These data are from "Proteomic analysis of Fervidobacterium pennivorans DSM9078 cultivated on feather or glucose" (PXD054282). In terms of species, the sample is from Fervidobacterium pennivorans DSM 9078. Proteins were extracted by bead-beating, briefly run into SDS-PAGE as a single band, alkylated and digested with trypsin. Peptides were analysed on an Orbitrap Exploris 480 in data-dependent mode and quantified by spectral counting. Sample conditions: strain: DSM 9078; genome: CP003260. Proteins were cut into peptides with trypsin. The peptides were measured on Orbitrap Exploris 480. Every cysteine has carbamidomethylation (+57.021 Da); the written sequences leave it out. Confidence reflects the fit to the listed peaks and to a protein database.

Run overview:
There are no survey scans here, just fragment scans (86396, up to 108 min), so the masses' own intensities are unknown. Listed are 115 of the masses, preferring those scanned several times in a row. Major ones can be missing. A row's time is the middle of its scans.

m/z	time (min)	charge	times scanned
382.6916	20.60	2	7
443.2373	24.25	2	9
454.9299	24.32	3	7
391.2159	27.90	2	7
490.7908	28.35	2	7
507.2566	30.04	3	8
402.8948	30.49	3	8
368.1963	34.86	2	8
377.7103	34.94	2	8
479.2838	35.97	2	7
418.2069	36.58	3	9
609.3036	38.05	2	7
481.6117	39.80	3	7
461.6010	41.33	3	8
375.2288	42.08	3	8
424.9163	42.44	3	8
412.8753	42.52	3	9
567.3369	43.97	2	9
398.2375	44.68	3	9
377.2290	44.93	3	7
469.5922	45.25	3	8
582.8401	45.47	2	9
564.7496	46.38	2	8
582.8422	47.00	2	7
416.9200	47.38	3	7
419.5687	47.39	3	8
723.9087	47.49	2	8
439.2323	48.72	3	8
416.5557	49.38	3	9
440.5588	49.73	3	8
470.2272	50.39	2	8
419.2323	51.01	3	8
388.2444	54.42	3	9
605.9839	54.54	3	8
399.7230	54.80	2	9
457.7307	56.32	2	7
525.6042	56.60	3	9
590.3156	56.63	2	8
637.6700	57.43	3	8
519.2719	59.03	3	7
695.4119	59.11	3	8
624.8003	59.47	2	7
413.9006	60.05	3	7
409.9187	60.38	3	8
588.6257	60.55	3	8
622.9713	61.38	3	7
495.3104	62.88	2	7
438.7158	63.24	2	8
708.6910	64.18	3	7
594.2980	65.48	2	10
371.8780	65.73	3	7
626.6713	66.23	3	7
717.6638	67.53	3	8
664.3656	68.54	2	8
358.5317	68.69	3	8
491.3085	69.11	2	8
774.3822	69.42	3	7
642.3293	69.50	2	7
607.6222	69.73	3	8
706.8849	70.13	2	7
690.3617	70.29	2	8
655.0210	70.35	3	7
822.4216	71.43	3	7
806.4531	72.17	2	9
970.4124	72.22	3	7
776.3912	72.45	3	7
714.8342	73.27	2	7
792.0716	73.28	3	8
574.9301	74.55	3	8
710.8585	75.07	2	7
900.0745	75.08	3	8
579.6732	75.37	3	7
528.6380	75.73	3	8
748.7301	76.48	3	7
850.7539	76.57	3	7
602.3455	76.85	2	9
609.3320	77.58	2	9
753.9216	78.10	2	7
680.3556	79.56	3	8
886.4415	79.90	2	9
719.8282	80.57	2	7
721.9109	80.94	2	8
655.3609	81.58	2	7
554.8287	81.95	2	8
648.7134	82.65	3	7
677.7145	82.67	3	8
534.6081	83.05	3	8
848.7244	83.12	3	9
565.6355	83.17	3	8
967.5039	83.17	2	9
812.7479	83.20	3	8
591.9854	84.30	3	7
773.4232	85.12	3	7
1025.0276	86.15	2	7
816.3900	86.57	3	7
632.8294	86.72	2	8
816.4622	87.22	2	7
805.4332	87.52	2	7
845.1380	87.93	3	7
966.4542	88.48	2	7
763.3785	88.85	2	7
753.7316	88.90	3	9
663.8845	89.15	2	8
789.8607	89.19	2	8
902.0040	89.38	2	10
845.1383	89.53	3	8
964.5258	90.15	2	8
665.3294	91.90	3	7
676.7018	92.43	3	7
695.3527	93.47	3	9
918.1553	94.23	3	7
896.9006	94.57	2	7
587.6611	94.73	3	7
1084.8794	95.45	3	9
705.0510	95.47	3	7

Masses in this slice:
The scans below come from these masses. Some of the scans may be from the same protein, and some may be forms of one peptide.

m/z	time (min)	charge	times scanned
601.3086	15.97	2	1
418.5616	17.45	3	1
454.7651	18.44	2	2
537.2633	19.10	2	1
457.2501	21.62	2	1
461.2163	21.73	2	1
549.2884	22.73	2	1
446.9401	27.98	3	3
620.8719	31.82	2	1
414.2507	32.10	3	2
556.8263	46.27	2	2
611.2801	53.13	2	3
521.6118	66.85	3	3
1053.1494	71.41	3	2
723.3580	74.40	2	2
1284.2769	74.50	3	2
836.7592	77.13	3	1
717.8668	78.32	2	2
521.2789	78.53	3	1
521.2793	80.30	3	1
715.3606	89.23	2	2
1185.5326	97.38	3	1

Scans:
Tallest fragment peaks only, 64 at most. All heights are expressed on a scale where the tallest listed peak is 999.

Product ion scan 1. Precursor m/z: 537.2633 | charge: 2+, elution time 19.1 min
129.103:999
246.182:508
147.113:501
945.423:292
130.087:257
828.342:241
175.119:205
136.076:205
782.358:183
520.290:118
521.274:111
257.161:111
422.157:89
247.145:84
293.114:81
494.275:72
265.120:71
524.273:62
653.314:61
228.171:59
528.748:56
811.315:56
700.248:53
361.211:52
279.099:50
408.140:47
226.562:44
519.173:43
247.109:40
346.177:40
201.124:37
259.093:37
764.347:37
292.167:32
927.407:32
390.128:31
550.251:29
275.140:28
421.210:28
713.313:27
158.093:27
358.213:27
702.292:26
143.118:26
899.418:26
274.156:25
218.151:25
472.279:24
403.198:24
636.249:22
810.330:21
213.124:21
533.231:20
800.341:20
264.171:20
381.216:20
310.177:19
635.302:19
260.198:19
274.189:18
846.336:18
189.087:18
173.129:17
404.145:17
Fragment annotation:
m/z 147.113: y1
m/z 246.182: y2
m/z 361.211: y3
m/z 524.273: y4
m/z 653.314: y5
m/z 782.358: y6
m/z 945.423: y7
m/z 292.167: b2
m/z 421.210: b3
m/z 550.251: b4
m/z 713.313: b5
m/z 828.342: b6
m/z 927.407: b7
m/z 129.103: y1-18
m/z 130.087: y1-17
m/z 228.171: y2-18
m/z 635.302: y5-18
m/z 764.347: y6-18
m/z 274.156: b2-18
m/z 275.140: b2-17
m/z 403.198: b3-18
m/z 533.231: b4-17
m/z 810.330: b6-18
m/z 811.315: b6-17
m/z 264.171: a2
m/z 899.418: a7
m/z 528.748: p-17^2
m/z 259.093: int(EE)
m/z 265.120: int(YE-28)
m/z 279.099: int(YD)
m/z 293.114: int(YE)
m/z 390.128: int(EYD-18)
m/z 404.145: int(YEE-18)
m/z 408.140: int(EYD)
m/z 422.157: int(YEE)
m/z 136.076: imm Y
Interpretation: KYEEYDVK
Estimated probability: 99%
From: Pyruvate/oxaloacetate carboxyltransferase (Ferpe_2028, H9UEY2)

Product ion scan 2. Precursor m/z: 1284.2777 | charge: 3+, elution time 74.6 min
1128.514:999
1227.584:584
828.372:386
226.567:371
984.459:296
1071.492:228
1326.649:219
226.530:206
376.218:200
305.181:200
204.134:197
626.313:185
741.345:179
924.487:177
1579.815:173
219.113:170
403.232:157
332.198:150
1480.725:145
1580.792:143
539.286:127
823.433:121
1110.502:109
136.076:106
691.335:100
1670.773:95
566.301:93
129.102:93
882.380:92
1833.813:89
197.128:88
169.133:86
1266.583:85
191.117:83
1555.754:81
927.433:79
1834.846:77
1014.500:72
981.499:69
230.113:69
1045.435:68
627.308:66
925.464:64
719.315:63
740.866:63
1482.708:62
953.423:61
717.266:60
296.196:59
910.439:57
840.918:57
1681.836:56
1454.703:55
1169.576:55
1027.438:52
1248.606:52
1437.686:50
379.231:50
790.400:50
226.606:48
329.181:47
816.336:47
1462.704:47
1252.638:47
Fragment annotation:
m/z 204.134: y2
m/z 305.181: y3
m/z 376.218: y4
m/z 539.286: y5
m/z 626.313: y6
m/z 741.345: y7
m/z 828.372: y8
m/z 927.433: y9
m/z 984.459: y10
m/z 1071.492: y11
m/z 1128.514: y12
m/z 1227.584: y13
m/z 1326.649: y14
m/z 1454.703: y15
m/z 1555.754: y16
m/z 1670.773: y17
m/z 219.113: b2
m/z 332.198: b3
m/z 403.232: b4
m/z 566.301: b5
m/z 823.433: b7
m/z 924.487: b8
m/z 981.499: b9
m/z 1169.576: b11
m/z 691.335: b13^2
m/z 1480.725: b14
m/z 740.866: b14^2
m/z 1579.815: b15
m/z 790.400: b15^2
m/z 840.918: b16^2
m/z 1462.704: b28^2
m/z 129.102: y1-18
m/z 1110.502: y12-18
m/z 1437.686: y15-17
m/z 1266.583: b12-18
m/z 191.117: a2
m/z 169.133: int(PV-28)
m/z 197.128: int(PV)
m/z 230.113: int(TQ)
m/z 296.196: int(PVV)
m/z 329.181: int(TQV)
m/z 136.076: imm Y
Interpretation: AFIAYKETGSTDPVVTSSYYDTQVVGSGVSDSYATGK
Estimated probability: 99%
From: Uncharacterized protein (Ferpe_1999, H9UEV4)

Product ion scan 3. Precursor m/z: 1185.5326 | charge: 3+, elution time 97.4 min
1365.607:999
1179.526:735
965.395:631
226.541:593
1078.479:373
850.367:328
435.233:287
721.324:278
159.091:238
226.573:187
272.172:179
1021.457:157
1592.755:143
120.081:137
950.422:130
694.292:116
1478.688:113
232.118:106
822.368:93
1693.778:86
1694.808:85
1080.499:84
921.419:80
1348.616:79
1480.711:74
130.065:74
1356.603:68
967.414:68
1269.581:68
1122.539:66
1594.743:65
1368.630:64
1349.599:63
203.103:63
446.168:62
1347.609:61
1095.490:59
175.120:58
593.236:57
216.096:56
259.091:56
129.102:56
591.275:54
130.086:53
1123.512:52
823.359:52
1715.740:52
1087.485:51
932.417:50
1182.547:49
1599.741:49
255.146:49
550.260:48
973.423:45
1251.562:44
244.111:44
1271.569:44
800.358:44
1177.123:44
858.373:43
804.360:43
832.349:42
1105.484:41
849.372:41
Fragment annotation:
m/z 175.120: y1
m/z 272.172: y2
m/z 435.233: y3
m/z 550.260: y4
m/z 721.324: y6
m/z 850.367: y7
m/z 965.395: y8
m/z 1078.479: y9
m/z 1179.526: y10
m/z 1365.607: y11
m/z 1478.688: y12
m/z 1693.778: y14
m/z 203.103: b2
m/z 822.368: b7
m/z 950.422: b8
m/z 1021.457: b9
m/z 1269.581: b11
m/z 1356.603: b12
m/z 800.358: b14^2
m/z 1095.490: b19^2
m/z 255.146: y2-17
m/z 832.349: y7-18
m/z 1347.609: y11-18
m/z 804.360: b7-18
m/z 932.417: b8-18
m/z 1105.484: b10-17
m/z 1251.562: b11-18
m/z 973.423: b17-17^2
m/z 216.096: int(TN)
m/z 446.168: int(SGWD)
m/z 120.081: imm F
m/z 159.091: imm W
m/z 1348.616: y11-18+i
Interpretation: TTSEM[Oxidation]KQQATFSGWDFTNIWTIDEGNDYPR
Estimated probability: 99%
From: Uncharacterized protein (Ferpe_1999, H9UEV4)

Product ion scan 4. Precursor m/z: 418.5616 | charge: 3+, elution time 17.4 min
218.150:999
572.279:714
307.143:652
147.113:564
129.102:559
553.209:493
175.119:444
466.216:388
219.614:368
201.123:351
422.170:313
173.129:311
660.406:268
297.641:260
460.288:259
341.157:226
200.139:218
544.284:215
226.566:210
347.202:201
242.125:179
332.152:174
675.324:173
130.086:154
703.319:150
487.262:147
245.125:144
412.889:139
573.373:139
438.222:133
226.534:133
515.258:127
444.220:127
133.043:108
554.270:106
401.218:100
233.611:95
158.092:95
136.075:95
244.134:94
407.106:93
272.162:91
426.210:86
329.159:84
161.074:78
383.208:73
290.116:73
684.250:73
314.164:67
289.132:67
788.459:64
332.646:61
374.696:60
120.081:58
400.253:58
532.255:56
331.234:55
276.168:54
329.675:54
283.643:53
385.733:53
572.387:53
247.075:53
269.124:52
Fragment annotation:
m/z 175.119: y1
m/z 276.168: y2
m/z 347.202: y3
m/z 460.288: y4
m/z 573.373: y5
m/z 660.406: y6
m/z 788.459: y7
m/z 329.159: b3
m/z 466.216: b4
m/z 233.611: b4^2
m/z 297.641: b5^2
m/z 341.157: b6^2
m/z 158.092: y1-17
m/z 385.733: y7-18^2
m/z 332.152: b6-18^2
m/z 332.646: b6-17^2
m/z 438.222: a4
m/z 412.889: p-17^3
Interpretation: RDGHQSLIATR
Estimated probability: 99%
From: Pyruvate/oxaloacetate carboxyltransferase (Ferpe_2028, H9UEY2)

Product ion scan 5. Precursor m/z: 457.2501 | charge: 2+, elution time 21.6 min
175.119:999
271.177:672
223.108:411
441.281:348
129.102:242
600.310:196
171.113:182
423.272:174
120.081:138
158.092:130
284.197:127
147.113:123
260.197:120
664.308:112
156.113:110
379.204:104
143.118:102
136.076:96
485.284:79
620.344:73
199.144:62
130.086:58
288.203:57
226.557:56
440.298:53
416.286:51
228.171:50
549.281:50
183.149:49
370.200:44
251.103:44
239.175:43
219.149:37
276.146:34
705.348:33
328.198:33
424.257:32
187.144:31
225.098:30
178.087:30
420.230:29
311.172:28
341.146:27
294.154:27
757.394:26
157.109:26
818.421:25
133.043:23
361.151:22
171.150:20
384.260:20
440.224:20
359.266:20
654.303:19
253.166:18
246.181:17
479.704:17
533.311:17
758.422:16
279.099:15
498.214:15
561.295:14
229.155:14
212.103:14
Fragment annotation:
m/z 147.113: y1
m/z 260.197: y2
m/z 420.230: y3
m/z 533.311: y4
m/z 620.344: y5
m/z 379.204: y6^2
m/z 294.154: b3
m/z 654.303: b6
m/z 130.086: y1-17
m/z 370.200: y6-18^2
m/z 276.146: b3-18
m/z 129.102: a2
m/z 133.043: imm C(cam)
Interpretation: GVHSICIK
Estimated probability: 99%
From: Pyruvate/oxaloacetate carboxyltransferase (Ferpe_2028, H9UEY2)

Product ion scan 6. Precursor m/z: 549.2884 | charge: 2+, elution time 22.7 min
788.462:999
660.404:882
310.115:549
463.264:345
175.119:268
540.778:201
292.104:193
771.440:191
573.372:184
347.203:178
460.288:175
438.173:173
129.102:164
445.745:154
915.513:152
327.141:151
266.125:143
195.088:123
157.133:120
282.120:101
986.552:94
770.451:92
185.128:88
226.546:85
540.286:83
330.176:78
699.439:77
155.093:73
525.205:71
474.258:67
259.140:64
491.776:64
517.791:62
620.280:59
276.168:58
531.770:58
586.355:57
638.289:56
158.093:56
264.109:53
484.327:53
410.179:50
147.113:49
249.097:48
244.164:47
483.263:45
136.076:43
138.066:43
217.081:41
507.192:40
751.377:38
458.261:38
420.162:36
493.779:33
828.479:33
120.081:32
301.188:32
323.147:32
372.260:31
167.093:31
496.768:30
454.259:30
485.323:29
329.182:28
Compared with scan 4, this peptide measures about 156.10 Da lighter. Recurring here: that scan's y1, y2, y3, y4, y5, y6 and y7. Moved by the same mass: scan 4's b4 to 310.115 (b3 here).
Fragment annotation:
m/z 175.119: y1
m/z 276.168: y2
m/z 347.203: y3
m/z 460.288: y4
m/z 573.372: y5
m/z 660.404: y6
m/z 788.462: y7
m/z 463.264: y8^2
m/z 491.776: y9^2
m/z 310.115: b3
m/z 438.173: b4
m/z 525.205: b5
m/z 638.289: b6
m/z 751.377: b7
m/z 158.093: y1-17
m/z 259.140: y2-17
m/z 330.176: y3-17
m/z 770.451: y7-18
m/z 771.440: y7-17
m/z 454.259: y8-18^2
m/z 483.263: y9-17^2
m/z 292.104: b3-18
m/z 420.162: b4-18
m/z 507.192: b5-18
m/z 620.280: b6-18
m/z 282.120: a3
m/z 410.179: a4
m/z 540.286: p-18^2
m/z 540.778: p-17^2
m/z 157.133: int(IA-28)
m/z 167.093: int(GH-28)
m/z 185.128: int(IA)
m/z 195.088: int(GH)
m/z 266.125: int(HQ)
m/z 323.147: int(GHQ)
m/z 329.182: int(QSL)
Interpretation: DGHQSLIATR
Estimated probability: 99%
From: Pyruvate/oxaloacetate carboxyltransferase (Ferpe_2028, H9UEY2)

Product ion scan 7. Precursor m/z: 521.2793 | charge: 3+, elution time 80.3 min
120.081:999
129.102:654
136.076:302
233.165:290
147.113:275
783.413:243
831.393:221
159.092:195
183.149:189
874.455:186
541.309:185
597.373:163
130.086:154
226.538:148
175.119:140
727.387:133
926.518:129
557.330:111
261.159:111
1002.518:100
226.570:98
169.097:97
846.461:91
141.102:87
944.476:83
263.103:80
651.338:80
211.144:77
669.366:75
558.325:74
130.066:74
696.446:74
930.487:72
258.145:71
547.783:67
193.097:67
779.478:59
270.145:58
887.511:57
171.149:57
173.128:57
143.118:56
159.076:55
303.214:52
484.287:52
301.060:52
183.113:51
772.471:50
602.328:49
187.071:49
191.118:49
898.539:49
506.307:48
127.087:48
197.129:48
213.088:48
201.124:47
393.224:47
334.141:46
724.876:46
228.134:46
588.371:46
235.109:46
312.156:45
Fragment annotation:
m/z 147.113: y1
m/z 772.471: y6
m/z 1002.518: y8
m/z 651.338: y11^2
m/z 724.876: y12^2
m/z 261.159: b2
m/z 129.102: y1-18
m/z 130.086: y1-17
m/z 258.145: y2-18
m/z 130.066: y2-17^2
m/z 233.165: a2
m/z 334.141: int(FDA)
m/z 120.081: imm F
Interpretation: IFDALN[Deamidated]DIRNLEK
Estimated probability: 90%
Next best: IFDALNDIRN[Deamidated]LEK, probability 10%
From: Pyruvate/oxaloacetate carboxyltransferase (Ferpe_2028, H9UEY2)

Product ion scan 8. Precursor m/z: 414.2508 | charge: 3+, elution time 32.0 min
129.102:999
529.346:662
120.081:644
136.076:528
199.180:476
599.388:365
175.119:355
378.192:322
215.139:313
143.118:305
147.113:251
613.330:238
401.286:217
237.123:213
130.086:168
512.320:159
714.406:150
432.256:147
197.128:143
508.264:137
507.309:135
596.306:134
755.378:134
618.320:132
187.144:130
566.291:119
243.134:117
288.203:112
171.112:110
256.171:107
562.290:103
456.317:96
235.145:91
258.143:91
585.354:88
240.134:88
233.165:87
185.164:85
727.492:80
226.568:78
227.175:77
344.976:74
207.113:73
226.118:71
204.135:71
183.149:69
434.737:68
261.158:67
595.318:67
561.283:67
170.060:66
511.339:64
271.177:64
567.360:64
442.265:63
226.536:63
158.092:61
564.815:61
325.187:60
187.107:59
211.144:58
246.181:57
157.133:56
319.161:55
Fragment annotation:
m/z 175.119: y1
m/z 288.203: y2
m/z 401.286: y3
m/z 529.346: y4
m/z 442.265: b4
m/z 613.330: b6
m/z 158.092: y1-17
m/z 271.177: y2-17
m/z 512.320: y4-17
m/z 595.318: b6-18
m/z 596.306: b6-17
Interpretation: KAIENGVQIIR
Estimated probability: 99%
From: Pyruvate/oxaloacetate carboxyltransferase (Ferpe_2028, H9UEY2)

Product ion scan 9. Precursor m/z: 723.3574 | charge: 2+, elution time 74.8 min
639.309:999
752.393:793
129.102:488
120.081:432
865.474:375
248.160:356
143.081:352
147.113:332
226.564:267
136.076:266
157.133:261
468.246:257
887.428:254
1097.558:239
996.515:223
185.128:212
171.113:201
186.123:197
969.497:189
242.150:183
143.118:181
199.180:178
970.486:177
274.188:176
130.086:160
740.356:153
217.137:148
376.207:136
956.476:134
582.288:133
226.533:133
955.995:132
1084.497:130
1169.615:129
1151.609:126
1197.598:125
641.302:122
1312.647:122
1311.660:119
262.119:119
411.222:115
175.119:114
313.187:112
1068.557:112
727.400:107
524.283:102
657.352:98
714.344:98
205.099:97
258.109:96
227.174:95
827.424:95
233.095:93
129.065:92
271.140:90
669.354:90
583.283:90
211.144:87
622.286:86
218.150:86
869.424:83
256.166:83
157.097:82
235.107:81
Fragment annotation:
m/z 175.119: y1
m/z 524.283: y4
m/z 639.309: y5
m/z 740.356: y6
m/z 887.428: y7
m/z 185.128: b2
m/z 622.286: y5-17
m/z 869.424: y7-18
m/z 157.133: a2
m/z 714.344: p-18^2
m/z 120.081: imm F
Interpretation: AILNM[Oxidation]FTDTTFR
Estimated probability: 99%
From: Pyruvate/oxaloacetate carboxyltransferase (Ferpe_2028, H9UEY2)
Probable co-eluting peptide: AALGAEGVGKDVTMIIGNGYTK, 3+, precursor 722.38. Ions: b2 143.081, y1 147.113, y2 248.160, b3 256.166, b4 313.187, y3 411.222, y4 468.246, y5 582.288, b8 669.354, y7 752.393, y8 865.474, b11 969.497, y9 996.515, y10 1097.558, b13 1169.615, y12 1311.660

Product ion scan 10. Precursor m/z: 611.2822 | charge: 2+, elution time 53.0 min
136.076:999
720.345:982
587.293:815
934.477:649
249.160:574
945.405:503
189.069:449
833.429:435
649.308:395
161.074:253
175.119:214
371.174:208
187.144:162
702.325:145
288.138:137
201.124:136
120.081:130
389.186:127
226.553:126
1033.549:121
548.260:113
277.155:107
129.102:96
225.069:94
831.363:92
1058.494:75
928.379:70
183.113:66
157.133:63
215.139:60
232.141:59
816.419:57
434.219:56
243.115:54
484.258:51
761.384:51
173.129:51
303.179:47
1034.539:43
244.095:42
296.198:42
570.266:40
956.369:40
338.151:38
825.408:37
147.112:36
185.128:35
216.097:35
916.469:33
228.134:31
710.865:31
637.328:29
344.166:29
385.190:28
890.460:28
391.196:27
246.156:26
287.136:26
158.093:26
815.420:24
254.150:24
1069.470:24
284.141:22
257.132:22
Fragment annotation:
m/z 175.119: y1
m/z 587.293: y4
m/z 702.325: y5
m/z 831.363: y6
m/z 945.405: y7
m/z 1058.494: y8
m/z 277.155: b2
m/z 391.196: b3
m/z 158.093: y1-17
m/z 287.136: y2-17
m/z 570.266: y4-17
m/z 928.379: y7-17
m/z 249.160: a2
m/z 136.076: imm Y
Interpretation: YLNEDPWER
Estimated probability: 99%
From: Pyruvate/oxaloacetate carboxyltransferase (Ferpe_2028, H9UEY2)
Probable co-eluting peptide: GMVTIATNMAGR, 2+, precursor 611.31. Ions: b2 189.069, y2 232.141, b3 288.138, y3 303.179, b4 389.186, y4 434.219, y5 548.260, y6 649.308, y7 720.345, y8 833.429, y9 934.477, y10 1033.549

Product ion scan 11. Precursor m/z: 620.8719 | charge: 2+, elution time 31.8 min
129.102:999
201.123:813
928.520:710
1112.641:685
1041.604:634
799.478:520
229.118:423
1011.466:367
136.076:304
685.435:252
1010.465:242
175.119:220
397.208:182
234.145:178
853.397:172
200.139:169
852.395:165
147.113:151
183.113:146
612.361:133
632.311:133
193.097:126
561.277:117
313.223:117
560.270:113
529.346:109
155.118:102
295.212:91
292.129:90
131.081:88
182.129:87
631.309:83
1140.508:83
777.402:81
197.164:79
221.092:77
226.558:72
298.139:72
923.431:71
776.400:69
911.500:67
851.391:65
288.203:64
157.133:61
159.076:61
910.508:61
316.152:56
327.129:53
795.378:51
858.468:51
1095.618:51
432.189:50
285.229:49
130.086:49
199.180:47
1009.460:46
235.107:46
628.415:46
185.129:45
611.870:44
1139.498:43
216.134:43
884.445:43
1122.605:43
Same neutral mass as scan 8, in a different charge state and at about the same time. Recurring here: scan 8's y1, y2 and y4.
Fragment annotation:
m/z 175.119: y1
m/z 288.203: y2
m/z 529.346: y4
m/z 628.415: y5
m/z 685.435: y6
m/z 799.478: y7
m/z 928.520: y8
m/z 1041.604: y9
m/z 1112.641: y10
m/z 200.139: b2
m/z 313.223: b3
m/z 910.508: y8-18
m/z 911.500: y8-17
m/z 1095.618: y10-17
m/z 182.129: b2-18
m/z 183.113: b2-17
m/z 295.212: b3-18
m/z 285.229: a3
m/z 611.870: p-18^2
m/z 612.361: p-17^2
m/z 157.133: int(AI-28)
m/z 185.129: int(AI)
Interpretation: KAIENGVQIIR
Estimated probability: 99%
From: Pyruvate/oxaloacetate carboxyltransferase (Ferpe_2028, H9UEY2)
Probable co-eluting peptide: VESAGYAYYSK, 2+, precursor 619.29. Ions: y1 147.113, b2 229.118, y2 234.145, b3 316.152, y3 397.208, y4 560.270, y5 631.309, y7 851.391, y9 1009.460

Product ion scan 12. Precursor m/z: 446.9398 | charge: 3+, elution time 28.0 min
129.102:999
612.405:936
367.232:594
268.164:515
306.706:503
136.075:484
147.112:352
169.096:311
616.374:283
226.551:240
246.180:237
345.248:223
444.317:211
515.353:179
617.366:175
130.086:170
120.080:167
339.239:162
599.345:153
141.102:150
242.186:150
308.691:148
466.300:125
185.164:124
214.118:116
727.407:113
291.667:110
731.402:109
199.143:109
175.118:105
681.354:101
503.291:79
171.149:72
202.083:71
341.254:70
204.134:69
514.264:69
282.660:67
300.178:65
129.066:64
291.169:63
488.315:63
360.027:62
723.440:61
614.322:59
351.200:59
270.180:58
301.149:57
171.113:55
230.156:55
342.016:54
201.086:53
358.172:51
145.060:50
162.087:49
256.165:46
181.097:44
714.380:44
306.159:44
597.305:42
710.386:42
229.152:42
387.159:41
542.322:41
Fragment annotation:
m/z 147.112: y1
m/z 246.180: y2
m/z 345.248: y3
m/z 444.317: y4
m/z 515.353: y5
m/z 612.405: y6
m/z 306.706: y6^2
m/z 242.186: b2
m/z 341.254: b3
m/z 542.322: b5
m/z 599.345: b6
m/z 300.178: b6^2
m/z 727.407: b7
m/z 129.102: y1-18
m/z 130.086: y1-17
m/z 229.152: y2-17
m/z 723.440: y7-17
m/z 291.667: b6-17^2
m/z 710.386: b7-17
m/z 268.164: int(PAV)
m/z 270.180: int(AVV)
m/z 301.149: int(VNS)
m/z 358.172: int(VNSG)
m/z 367.232: int(PAVV)
m/z 387.159: int(NSGQ)
m/z 466.300: int(PAVVV)
Interpretation: LKVNSGQPAVVVK
Estimated probability: 99%
From: Uncharacterized protein (Ferpe_1999, H9UEV4)

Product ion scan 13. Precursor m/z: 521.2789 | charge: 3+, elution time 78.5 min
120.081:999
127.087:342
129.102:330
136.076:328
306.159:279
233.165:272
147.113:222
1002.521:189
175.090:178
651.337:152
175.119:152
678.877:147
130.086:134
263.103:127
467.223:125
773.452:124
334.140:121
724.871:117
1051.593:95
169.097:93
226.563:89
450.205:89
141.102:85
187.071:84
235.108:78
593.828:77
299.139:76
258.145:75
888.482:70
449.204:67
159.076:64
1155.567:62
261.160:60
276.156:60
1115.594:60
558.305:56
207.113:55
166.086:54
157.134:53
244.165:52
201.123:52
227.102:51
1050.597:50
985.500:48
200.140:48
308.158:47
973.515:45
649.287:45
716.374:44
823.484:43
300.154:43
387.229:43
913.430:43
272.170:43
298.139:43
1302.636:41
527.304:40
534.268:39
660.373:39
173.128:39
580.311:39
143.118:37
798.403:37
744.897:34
The same precursor as scan 7, but 2 min earlier. A modification may sit on another residue here, which would move the fragments between the two sites. Recurring here: that scan's b2, y1, y8, y11^2 and y12^2.
Fragment annotation:
m/z 147.113: y1
m/z 276.156: y2
m/z 660.373: y5
m/z 773.452: y6
m/z 387.229: y6^2
m/z 888.482: y7
m/z 1002.521: y8
m/z 1115.594: y9
m/z 558.305: y9^2
m/z 593.828: y10^2
m/z 651.337: y11^2
m/z 724.871: y12^2
m/z 261.160: b2
m/z 129.102: y1-18
m/z 130.086: y1-17
m/z 258.145: y2-18
m/z 985.500: y8-17
m/z 1155.567: b10-18
m/z 233.165: a2
m/z 159.076: int(DA-28)
m/z 187.071: int(DA)
m/z 235.108: int(FD-28)
m/z 263.103: int(FD)
m/z 300.154: int(DAL)
m/z 334.140: int(FDA)
m/z 120.081: imm F
Interpretation: IFDALNDIRN[Deamidated]LEK
Estimated probability: 95%
From: Pyruvate/oxaloacetate carboxyltransferase (Ferpe_2028, H9UEY2)

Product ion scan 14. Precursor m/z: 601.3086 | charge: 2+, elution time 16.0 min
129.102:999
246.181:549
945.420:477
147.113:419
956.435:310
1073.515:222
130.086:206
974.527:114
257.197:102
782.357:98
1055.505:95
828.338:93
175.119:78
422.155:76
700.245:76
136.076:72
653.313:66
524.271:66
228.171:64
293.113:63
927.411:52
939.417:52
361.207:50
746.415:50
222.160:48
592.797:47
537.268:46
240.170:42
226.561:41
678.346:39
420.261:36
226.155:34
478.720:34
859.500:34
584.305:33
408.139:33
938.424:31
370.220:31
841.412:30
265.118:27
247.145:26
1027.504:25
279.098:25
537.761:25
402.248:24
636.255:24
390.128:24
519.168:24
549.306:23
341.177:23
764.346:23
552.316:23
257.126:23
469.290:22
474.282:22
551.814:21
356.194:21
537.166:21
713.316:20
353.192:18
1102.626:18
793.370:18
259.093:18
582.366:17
Against scan 1, this peptide measures about 128.09 Da heavier. The peaks in common include scan 1's y1, y2, y3, y4, y5, y6 and y7. Shifted by that mass: that scan's b2 to 420.261 (b3 here), b3 to 549.306 (b4 here), b4 to 678.346 (b5 here), b5 to 841.412 (b6 here), b6 to 956.435 (b7 here).
Fragment annotation:
m/z 147.113: y1
m/z 246.181: y2
m/z 361.207: y3
m/z 524.271: y4
m/z 653.313: y5
m/z 782.357: y6
m/z 945.420: y7
m/z 1073.515: y8
m/z 257.197: b2
m/z 420.261: b3
m/z 549.306: b4
m/z 678.346: b5
m/z 841.412: b6
m/z 956.435: b7
m/z 478.720: b7^2
m/z 1055.505: b8
m/z 129.102: y1-18
m/z 130.086: y1-17
m/z 228.171: y2-18
m/z 764.346: y6-18
m/z 927.411: y7-18
m/z 240.170: b2-17
m/z 402.248: b3-18
m/z 938.424: b7-18
m/z 939.417: b7-17
m/z 1027.504: a8
m/z 592.797: p-17^2
m/z 259.093: int(EE)
m/z 265.118: int(YE-28)
m/z 279.098: int(YD)
m/z 293.113: int(YE)
m/z 390.128: int(EYD-18)
m/z 408.139: int(EYD)
m/z 422.155: int(YEE)
m/z 136.076: imm Y
Interpretation: KKYEEYDVK
Estimated probability: 99%
From: Pyruvate/oxaloacetate carboxyltransferase (Ferpe_2028, H9UEY2)

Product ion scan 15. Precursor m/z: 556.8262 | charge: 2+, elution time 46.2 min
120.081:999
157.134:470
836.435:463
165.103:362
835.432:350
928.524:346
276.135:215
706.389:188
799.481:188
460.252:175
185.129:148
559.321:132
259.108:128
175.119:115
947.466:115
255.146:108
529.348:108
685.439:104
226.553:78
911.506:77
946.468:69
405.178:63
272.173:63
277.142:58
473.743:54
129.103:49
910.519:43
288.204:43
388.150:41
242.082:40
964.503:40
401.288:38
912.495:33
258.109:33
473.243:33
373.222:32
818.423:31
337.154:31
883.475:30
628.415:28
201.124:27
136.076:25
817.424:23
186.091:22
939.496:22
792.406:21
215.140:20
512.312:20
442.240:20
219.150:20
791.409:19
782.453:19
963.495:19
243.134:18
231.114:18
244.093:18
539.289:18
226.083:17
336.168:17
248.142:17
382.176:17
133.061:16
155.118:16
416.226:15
Against scan 11, this peptide measures about 128.09 Da lighter. Recurring here: scan 11's y1, y2, y4, y5, y6, y7 and y8. Shifted by that mass: scan 11's b3 to 185.129 (b2 here).
Fragment annotation:
m/z 175.119: y1
m/z 288.204: y2
m/z 401.288: y3
m/z 529.348: y4
m/z 628.415: y5
m/z 685.439: y6
m/z 799.481: y7
m/z 928.524: y8
m/z 185.129: b2
m/z 782.453: y7-17
m/z 910.519: y8-18
m/z 157.134: a2
Interpretation: AIENGVQIIR
Estimated probability: 99%
From: Pyruvate/oxaloacetate carboxyltransferase (Ferpe_2028, H9UEY2)
Probable co-eluting peptide: FQEFVSTPR, 2+, precursor 555.78. Ions: y2 272.173, b2 276.135, y3 373.222, b3 405.178, y4 460.252, y5 559.321, y6 706.389, y7 835.432, y8 963.495

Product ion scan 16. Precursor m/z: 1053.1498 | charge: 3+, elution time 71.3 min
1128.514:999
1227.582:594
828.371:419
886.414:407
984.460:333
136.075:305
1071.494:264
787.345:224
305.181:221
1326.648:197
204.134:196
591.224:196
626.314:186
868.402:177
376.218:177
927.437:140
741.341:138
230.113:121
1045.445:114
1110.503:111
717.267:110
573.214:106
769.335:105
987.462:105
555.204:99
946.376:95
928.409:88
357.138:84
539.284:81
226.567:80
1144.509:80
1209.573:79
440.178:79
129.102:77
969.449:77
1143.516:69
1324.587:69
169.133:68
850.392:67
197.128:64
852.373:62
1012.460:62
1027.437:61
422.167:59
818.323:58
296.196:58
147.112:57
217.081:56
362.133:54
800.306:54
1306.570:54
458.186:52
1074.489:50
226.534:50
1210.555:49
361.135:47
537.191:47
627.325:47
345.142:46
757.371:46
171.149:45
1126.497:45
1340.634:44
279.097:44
Against scan 2, this peptide measures about 693.38 Da lighter. Shared peaks include that scan's y7, y8, y9, y10, y11, y12, y13 and y14. Moved by the same mass: scan 2's b14 to 787.345 (b8 here), b15 to 886.414 (b9 here).
Fragment annotation:
m/z 147.112: y1
m/z 204.134: y2
m/z 305.181: y3
m/z 376.218: y4
m/z 539.284: y5
m/z 626.314: y6
m/z 741.341: y7
m/z 828.371: y8
m/z 927.437: y9
m/z 984.460: y10
m/z 1071.494: y11
m/z 1128.514: y12
m/z 1227.582: y13
m/z 1326.648: y14
m/z 591.224: b6
m/z 787.345: b8
m/z 886.414: b9
m/z 987.462: b10
m/z 1074.489: b11
m/z 1324.587: b13
m/z 129.102: y1-18
m/z 1110.503: y12-18
m/z 1209.573: y13-18
m/z 1210.555: y13-17
m/z 357.138: b4-18
m/z 458.186: b5-18
m/z 573.214: b6-18
m/z 769.335: b8-18
m/z 868.402: b9-18
m/z 969.449: b10-18
m/z 1143.516: b12-18
m/z 1306.570: b13-18
m/z 169.133: int(PV-28)
m/z 197.128: int(PV)
m/z 217.081: int(TD)
m/z 230.113: int(TQ)
m/z 279.097: int(YD)
m/z 296.196: int(PVV)
m/z 345.142: int(DTQ)
m/z 361.135: int(GSTD)
m/z 136.075: imm Y
m/z 1144.509: b12-18+i
Interpretation: ETGSTDPVVTSSYYDTQVVGSGVSDSYATGK
Estimated probability: 99%
From: Uncharacterized protein (Ferpe_1999, H9UEV4)

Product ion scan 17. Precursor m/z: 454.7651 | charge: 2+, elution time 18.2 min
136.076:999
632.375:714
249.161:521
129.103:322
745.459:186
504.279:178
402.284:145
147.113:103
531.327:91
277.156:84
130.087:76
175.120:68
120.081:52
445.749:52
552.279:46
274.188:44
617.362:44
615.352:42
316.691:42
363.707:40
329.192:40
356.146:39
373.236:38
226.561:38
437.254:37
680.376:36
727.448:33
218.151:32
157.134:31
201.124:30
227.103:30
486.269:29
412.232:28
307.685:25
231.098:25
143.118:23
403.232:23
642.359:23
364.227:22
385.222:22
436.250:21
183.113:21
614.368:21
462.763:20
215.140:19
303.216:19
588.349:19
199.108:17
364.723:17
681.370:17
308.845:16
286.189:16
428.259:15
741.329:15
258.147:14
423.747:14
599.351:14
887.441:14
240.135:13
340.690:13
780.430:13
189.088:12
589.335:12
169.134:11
Fragment annotation:
m/z 147.113: y1
m/z 303.216: y2
m/z 402.284: y3
m/z 531.327: y4
m/z 632.375: y5
m/z 316.691: y5^2
m/z 745.459: y6
m/z 373.236: y6^2
m/z 277.156: b2
m/z 129.103: y1-18
m/z 130.087: y1-17
m/z 286.189: y2-17
m/z 614.368: y5-18
m/z 615.352: y5-17
m/z 307.685: y5-18^2
m/z 727.448: y6-18
m/z 364.227: y6-18^2
m/z 364.723: y6-17^2
m/z 249.161: a2
m/z 215.140: int(LT)
m/z 231.098: int(TE)
m/z 385.222: int(EVR)
m/z 486.269: int(TEVR)
m/z 136.076: imm Y
Interpretation: YLTEVRK
Estimated probability: 98%
From: Pyruvate/oxaloacetate carboxyltransferase (Ferpe_2028, H9UEY2)

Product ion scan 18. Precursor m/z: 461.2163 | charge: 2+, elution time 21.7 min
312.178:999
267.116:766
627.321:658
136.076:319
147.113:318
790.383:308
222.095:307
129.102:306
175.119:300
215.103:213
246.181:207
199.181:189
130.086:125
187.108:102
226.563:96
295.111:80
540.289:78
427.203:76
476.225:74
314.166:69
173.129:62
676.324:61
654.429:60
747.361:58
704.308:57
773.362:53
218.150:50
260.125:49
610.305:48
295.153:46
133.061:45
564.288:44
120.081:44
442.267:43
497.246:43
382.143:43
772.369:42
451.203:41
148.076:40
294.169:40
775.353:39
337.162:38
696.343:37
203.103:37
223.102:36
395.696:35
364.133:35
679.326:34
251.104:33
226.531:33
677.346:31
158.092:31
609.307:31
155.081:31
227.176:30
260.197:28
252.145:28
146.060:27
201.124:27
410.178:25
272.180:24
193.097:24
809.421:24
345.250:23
Fragment annotation:
m/z 175.119: y1
m/z 312.178: y2
m/z 427.203: y3
m/z 540.289: y4
m/z 627.321: y5
m/z 314.166: y5^2
m/z 790.383: y6
m/z 395.696: y6^2
m/z 295.111: b2
m/z 382.143: b3
m/z 158.092: y1-17
m/z 294.169: y2-18
m/z 295.153: y2-17
m/z 410.178: y3-17
m/z 609.307: y5-18
m/z 772.369: y6-18
m/z 773.362: y6-17
m/z 364.133: b3-18
m/z 267.116: a2
m/z 173.129: int(SI-28)
m/z 201.124: int(SI)
m/z 251.104: int(YS)
m/z 136.076: imm Y
Interpretation: MYSIDHR
Estimated probability: 99%
From: Pyruvate/oxaloacetate carboxyltransferase (Ferpe_2028, H9UEY2)

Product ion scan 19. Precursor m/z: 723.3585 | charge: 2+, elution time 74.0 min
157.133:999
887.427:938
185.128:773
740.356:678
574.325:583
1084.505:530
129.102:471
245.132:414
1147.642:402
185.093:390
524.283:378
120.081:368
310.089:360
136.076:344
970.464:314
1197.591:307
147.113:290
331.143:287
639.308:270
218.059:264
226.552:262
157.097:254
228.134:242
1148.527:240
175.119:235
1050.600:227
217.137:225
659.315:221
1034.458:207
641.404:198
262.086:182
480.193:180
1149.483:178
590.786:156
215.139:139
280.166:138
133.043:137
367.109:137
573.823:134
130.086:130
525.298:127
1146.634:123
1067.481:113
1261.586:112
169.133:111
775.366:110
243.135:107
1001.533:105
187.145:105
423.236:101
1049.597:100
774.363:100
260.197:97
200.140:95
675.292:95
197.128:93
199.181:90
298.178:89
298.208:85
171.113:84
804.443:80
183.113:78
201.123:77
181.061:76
Same precursor as scan 9. The peaks in common include scan 9's b2, y1, y4, y5, y6 and y7.
Fragment annotation:
m/z 175.119: y1
m/z 423.236: y3
m/z 524.283: y4
m/z 639.308: y5
m/z 740.356: y6
m/z 887.427: y7
m/z 1034.458: y8
m/z 1261.586: y10
m/z 185.128: b2
m/z 298.208: b3
m/z 970.464: y8-64
m/z 1084.505: y9-64
m/z 1197.591: y10-64
m/z 157.133: a2
m/z 120.081: imm F
Interpretation: AILNM[Oxidation]FTDTTFR
Estimated probability: 99%
From: Pyruvate/oxaloacetate carboxyltransferase (Ferpe_2028, H9UEY2)

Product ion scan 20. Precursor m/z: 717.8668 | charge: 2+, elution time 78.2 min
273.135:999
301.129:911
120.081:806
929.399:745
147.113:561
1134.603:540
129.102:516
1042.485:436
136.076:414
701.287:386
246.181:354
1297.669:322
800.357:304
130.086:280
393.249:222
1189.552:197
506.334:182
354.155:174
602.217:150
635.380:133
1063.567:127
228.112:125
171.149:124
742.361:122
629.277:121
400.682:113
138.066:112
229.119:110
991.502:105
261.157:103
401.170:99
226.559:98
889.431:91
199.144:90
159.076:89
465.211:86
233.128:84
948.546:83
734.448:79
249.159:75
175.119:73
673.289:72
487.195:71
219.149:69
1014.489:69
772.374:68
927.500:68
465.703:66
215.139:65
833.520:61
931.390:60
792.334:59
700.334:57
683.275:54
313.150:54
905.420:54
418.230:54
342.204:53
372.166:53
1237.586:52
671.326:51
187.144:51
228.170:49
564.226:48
Fragment annotation:
m/z 147.113: y1
m/z 246.181: y2
m/z 393.249: y3
m/z 506.334: y4
m/z 635.380: y5
m/z 734.448: y6
m/z 833.520: y7
m/z 948.546: y8
m/z 1063.567: y9
m/z 1134.603: y10
m/z 1297.669: y11
m/z 301.129: b2
m/z 372.166: b3
m/z 487.195: b4
m/z 602.217: b5
m/z 701.287: b6
m/z 800.357: b7
m/z 400.682: b7^2
m/z 929.399: b8
m/z 1042.485: b9
m/z 1189.552: b10
m/z 129.102: y1-18
m/z 130.086: y1-17
m/z 228.170: y2-18
m/z 354.155: b3-18
m/z 683.275: b6-18
m/z 273.135: a2
m/z 673.289: a6
m/z 1014.489: a9
m/z 171.149: int(VV-28)
m/z 199.144: int(VV)
m/z 229.119: int(VE)
m/z 261.157: int(LF)
m/z 342.204: int(VEL)
m/z 401.170: int(ADDV)
m/z 120.081: imm F
m/z 136.076: imm Y
Interpretation: HYADDVVELFVK
Estimated probability: 99%
From: Pyruvate/oxaloacetate carboxyltransferase (Ferpe_2028, H9UEY2)

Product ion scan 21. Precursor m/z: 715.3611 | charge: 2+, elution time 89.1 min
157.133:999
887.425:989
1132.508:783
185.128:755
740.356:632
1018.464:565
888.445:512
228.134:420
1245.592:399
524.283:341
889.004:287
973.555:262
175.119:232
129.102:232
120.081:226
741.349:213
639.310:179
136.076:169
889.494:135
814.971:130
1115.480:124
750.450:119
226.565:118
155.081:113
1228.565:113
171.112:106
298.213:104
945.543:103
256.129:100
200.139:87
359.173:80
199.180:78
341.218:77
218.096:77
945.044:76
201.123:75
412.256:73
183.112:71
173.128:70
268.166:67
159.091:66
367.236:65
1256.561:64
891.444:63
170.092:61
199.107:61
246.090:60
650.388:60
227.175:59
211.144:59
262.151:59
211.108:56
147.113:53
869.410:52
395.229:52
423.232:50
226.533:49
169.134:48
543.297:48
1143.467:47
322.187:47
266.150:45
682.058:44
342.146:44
Relative to scan 9, this peptide measures about 15.99 Da lighter. Recurring here: scan 9's b2, y1, y4, y5, y6 and y7.
Fragment annotation:
m/z 175.119: y1
m/z 322.187: y2
m/z 423.232: y3
m/z 524.283: y4
m/z 639.310: y5
m/z 740.356: y6
m/z 887.425: y7
m/z 1018.464: y8
m/z 1132.508: y9
m/z 1245.592: y10
m/z 185.128: b2
m/z 298.213: b3
m/z 412.256: b4
m/z 543.297: b5
m/z 869.410: y7-18
m/z 1115.480: y9-17
m/z 1228.565: y10-17
m/z 395.229: b4-17
m/z 157.133: a2
m/z 199.180: int(IL-28)
m/z 200.139: int(LN-28)
m/z 218.096: int(NM-28)
m/z 227.175: int(IL)
m/z 228.134: int(LN)
m/z 246.090: int(NM)
m/z 341.218: int(ILN)
m/z 359.173: int(LNM)
m/z 120.081: imm F
Interpretation: AILNMFTDTTFR
Estimated probability: 99%
From: Pyruvate/oxaloacetate carboxyltransferase (Ferpe_2028, H9UEY2)

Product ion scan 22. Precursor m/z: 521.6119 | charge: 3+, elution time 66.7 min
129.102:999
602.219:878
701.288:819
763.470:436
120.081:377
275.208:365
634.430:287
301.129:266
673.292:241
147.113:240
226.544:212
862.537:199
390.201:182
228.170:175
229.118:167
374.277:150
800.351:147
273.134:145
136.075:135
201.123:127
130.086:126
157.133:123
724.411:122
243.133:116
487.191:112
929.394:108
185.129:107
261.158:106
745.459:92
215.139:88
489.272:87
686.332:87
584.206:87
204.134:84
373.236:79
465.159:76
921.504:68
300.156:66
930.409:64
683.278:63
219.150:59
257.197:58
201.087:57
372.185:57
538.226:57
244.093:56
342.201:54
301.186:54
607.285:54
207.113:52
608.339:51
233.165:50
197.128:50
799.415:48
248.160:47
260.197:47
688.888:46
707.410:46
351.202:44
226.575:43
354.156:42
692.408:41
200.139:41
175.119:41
Relative to scan 20, this peptide measures about 128.09 Da heavier. The peaks in common include that scan's b2, b4, b5, b6, b7, b8 and y1. Moved by the same mass: that scan's y2 to 374.277 (y3 here), y4 to 634.430 (y5 here), y5 to 763.470 (y6 here), y6 to 862.537 (y7 here).
Fragment annotation:
m/z 147.113: y1
m/z 275.208: y2
m/z 374.277: y3
m/z 634.430: y5
m/z 763.470: y6
m/z 862.537: y7
m/z 301.129: b2
m/z 487.191: b4
m/z 602.219: b5
m/z 701.288: b6
m/z 800.351: b7
m/z 929.394: b8
m/z 129.102: y1-18
m/z 130.086: y1-17
m/z 257.197: y2-18
m/z 745.459: y6-18
m/z 373.236: y6-18^2
m/z 354.156: b3-18
m/z 584.206: b5-18
m/z 683.278: b6-18
m/z 273.134: a2
m/z 673.292: a6
m/z 201.123: int(VE-28)
m/z 215.139: int(EL-28)
m/z 228.170: int(VK)
m/z 229.118: int(VE)
m/z 233.165: int(LF-28)
m/z 243.133: int(EL)
m/z 261.158: int(LF)
m/z 342.201: int(VEL)
m/z 390.201: int(ELF)
m/z 465.159: int(YADD)
m/z 489.272: int(VELF)
m/z 120.081: imm F
m/z 136.075: imm Y
Interpretation: HYADDVVELFVKK
Estimated probability: 99%
From: Pyruvate/oxaloacetate carboxyltransferase (Ferpe_2028, H9UEY2)

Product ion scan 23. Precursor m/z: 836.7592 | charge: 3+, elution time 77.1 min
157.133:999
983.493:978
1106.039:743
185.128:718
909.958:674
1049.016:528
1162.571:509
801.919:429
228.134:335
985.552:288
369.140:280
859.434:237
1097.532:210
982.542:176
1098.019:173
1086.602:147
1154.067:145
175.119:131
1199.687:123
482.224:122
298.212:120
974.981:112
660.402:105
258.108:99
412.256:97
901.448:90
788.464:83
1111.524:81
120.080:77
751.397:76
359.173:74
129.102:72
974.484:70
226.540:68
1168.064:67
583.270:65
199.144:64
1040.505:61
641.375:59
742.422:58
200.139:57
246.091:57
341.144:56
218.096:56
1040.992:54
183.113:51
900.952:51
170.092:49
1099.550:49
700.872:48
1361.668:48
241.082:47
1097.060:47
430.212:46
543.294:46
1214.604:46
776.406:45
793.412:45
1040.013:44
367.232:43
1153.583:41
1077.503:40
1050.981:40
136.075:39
Compared with scan 21, this peptide measures about 1078.55 Da heavier. Recurring here: scan 21's b2, b3, b4, b5 and y1.
Fragment annotation:
m/z 175.119: y1
m/z 660.402: y6
m/z 788.464: y7
m/z 982.542: y9
m/z 700.872: y12^2
m/z 751.397: y13^2
m/z 801.919: y14^2
m/z 859.434: y15^2
m/z 909.958: y16^2
m/z 983.493: y17^2
m/z 1049.016: y18^2
m/z 1106.039: y19^2
m/z 1162.571: y20^2
m/z 185.128: b2
m/z 298.212: b3
m/z 412.256: b4
m/z 543.294: b5
m/z 793.412: y14-17^2
m/z 900.952: y16-18^2
m/z 901.448: y16-17^2
m/z 974.484: y17-18^2
m/z 974.981: y17-17^2
m/z 1040.013: y18-18^2
m/z 1040.505: y18-17^2
m/z 1154.067: y20-17^2
m/z 157.133: a2
m/z 200.139: int(LN-28)
m/z 218.096: int(NM-28)
m/z 228.134: int(LN)
m/z 246.091: int(NM)
m/z 359.173: int(LNM)
m/z 120.080: imm F
Interpretation: AILNMFTDTTFRDGHQSLIATR
Estimated probability: 99%
From: Pyruvate/oxaloacetate carboxyltransferase (Ferpe_2028, H9UEY2)

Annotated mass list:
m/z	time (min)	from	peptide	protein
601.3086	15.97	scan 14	KKYEEYDVK	Pyruvate/oxaloacetate carboxyltransferase (H9UEY2)
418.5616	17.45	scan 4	RDGHQSLIATR	Pyruvate/oxaloacetate carboxyltransferase (H9UEY2)
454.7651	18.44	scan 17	YLTEVRK	Pyruvate/oxaloacetate carboxyltransferase (H9UEY2)
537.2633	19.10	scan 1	KYEEYDVK	Pyruvate/oxaloacetate carboxyltransferase (H9UEY2)
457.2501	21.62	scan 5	GVHSICIK	Pyruvate/oxaloacetate carboxyltransferase (H9UEY2)
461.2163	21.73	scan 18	MYSIDHR	Pyruvate/oxaloacetate carboxyltransferase (H9UEY2)
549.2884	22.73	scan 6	DGHQSLIATR	Pyruvate/oxaloacetate carboxyltransferase (H9UEY2)
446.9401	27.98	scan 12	LKVNSGQPAVVVK	Uncharacterized protein (H9UEV4)
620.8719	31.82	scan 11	KAIENGVQIIR	Pyruvate/oxaloacetate carboxyltransferase (H9UEY2)
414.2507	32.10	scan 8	KAIENGVQIIR	Pyruvate/oxaloacetate carboxyltransferase (H9UEY2)
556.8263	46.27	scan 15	AIENGVQIIR	Pyruvate/oxaloacetate carboxyltransferase (H9UEY2)
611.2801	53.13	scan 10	YLNEDPWER	Pyruvate/oxaloacetate carboxyltransferase (H9UEY2)
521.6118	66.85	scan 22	HYADDVVELFVKK	Pyruvate/oxaloacetate carboxyltransferase (H9UEY2)
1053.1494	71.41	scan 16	ETGSTDPVVTSSYYDTQVVGSGVSDSYATGK	Uncharacterized protein (H9UEV4)
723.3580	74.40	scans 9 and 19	AILNM[Oxidation]FTDTTFR	Pyruvate/oxaloacetate carboxyltransferase (H9UEY2)
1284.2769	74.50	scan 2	AFIAYKETGSTDPVVTSSYYDTQVVGSGVSDSYATGK	Uncharacterized protein (H9UEV4)
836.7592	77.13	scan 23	AILNMFTDTTFRDGHQSLIATR	Pyruvate/oxaloacetate carboxyltransferase (H9UEY2)
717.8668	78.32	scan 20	HYADDVVELFVK	Pyruvate/oxaloacetate carboxyltransferase (H9UEY2)
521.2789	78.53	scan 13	IFDALNDIRN[Deamidated]LEK	Pyruvate/oxaloacetate carboxyltransferase (H9UEY2)
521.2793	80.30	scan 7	IFDALN[Deamidated]DIRNLEK (site uncertain)	Pyruvate/oxaloacetate carboxyltransferase (H9UEY2)
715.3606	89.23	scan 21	AILNMFTDTTFR	Pyruvate/oxaloacetate carboxyltransferase (H9UEY2)
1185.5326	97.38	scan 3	TTSEM[Oxidation]KQQATFSGWDFTNIWTIDEGNDYPR	Uncharacterized protein (H9UEV4)

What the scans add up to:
- Scans 1, 4, 5, 6, 7, 8, 9, 10, 11, 13, 14, 15, 17, 18, 19, 20, 21, 22 and 23: 15 peptides of Pyruvate/oxaloacetate carboxyltransferase (Ferpe_2028, H9UEY2). These scans cover residues 2-23, 58-66, 93-128, 168-175 and 270-291 of its 463 residues.
- Scans 2, 3, 12 and 16: 4 peptides of Uncharacterized protein (Ferpe_1999, H9UEV4). These scans cover residues 626-638 and 688-754 of its 759 residues.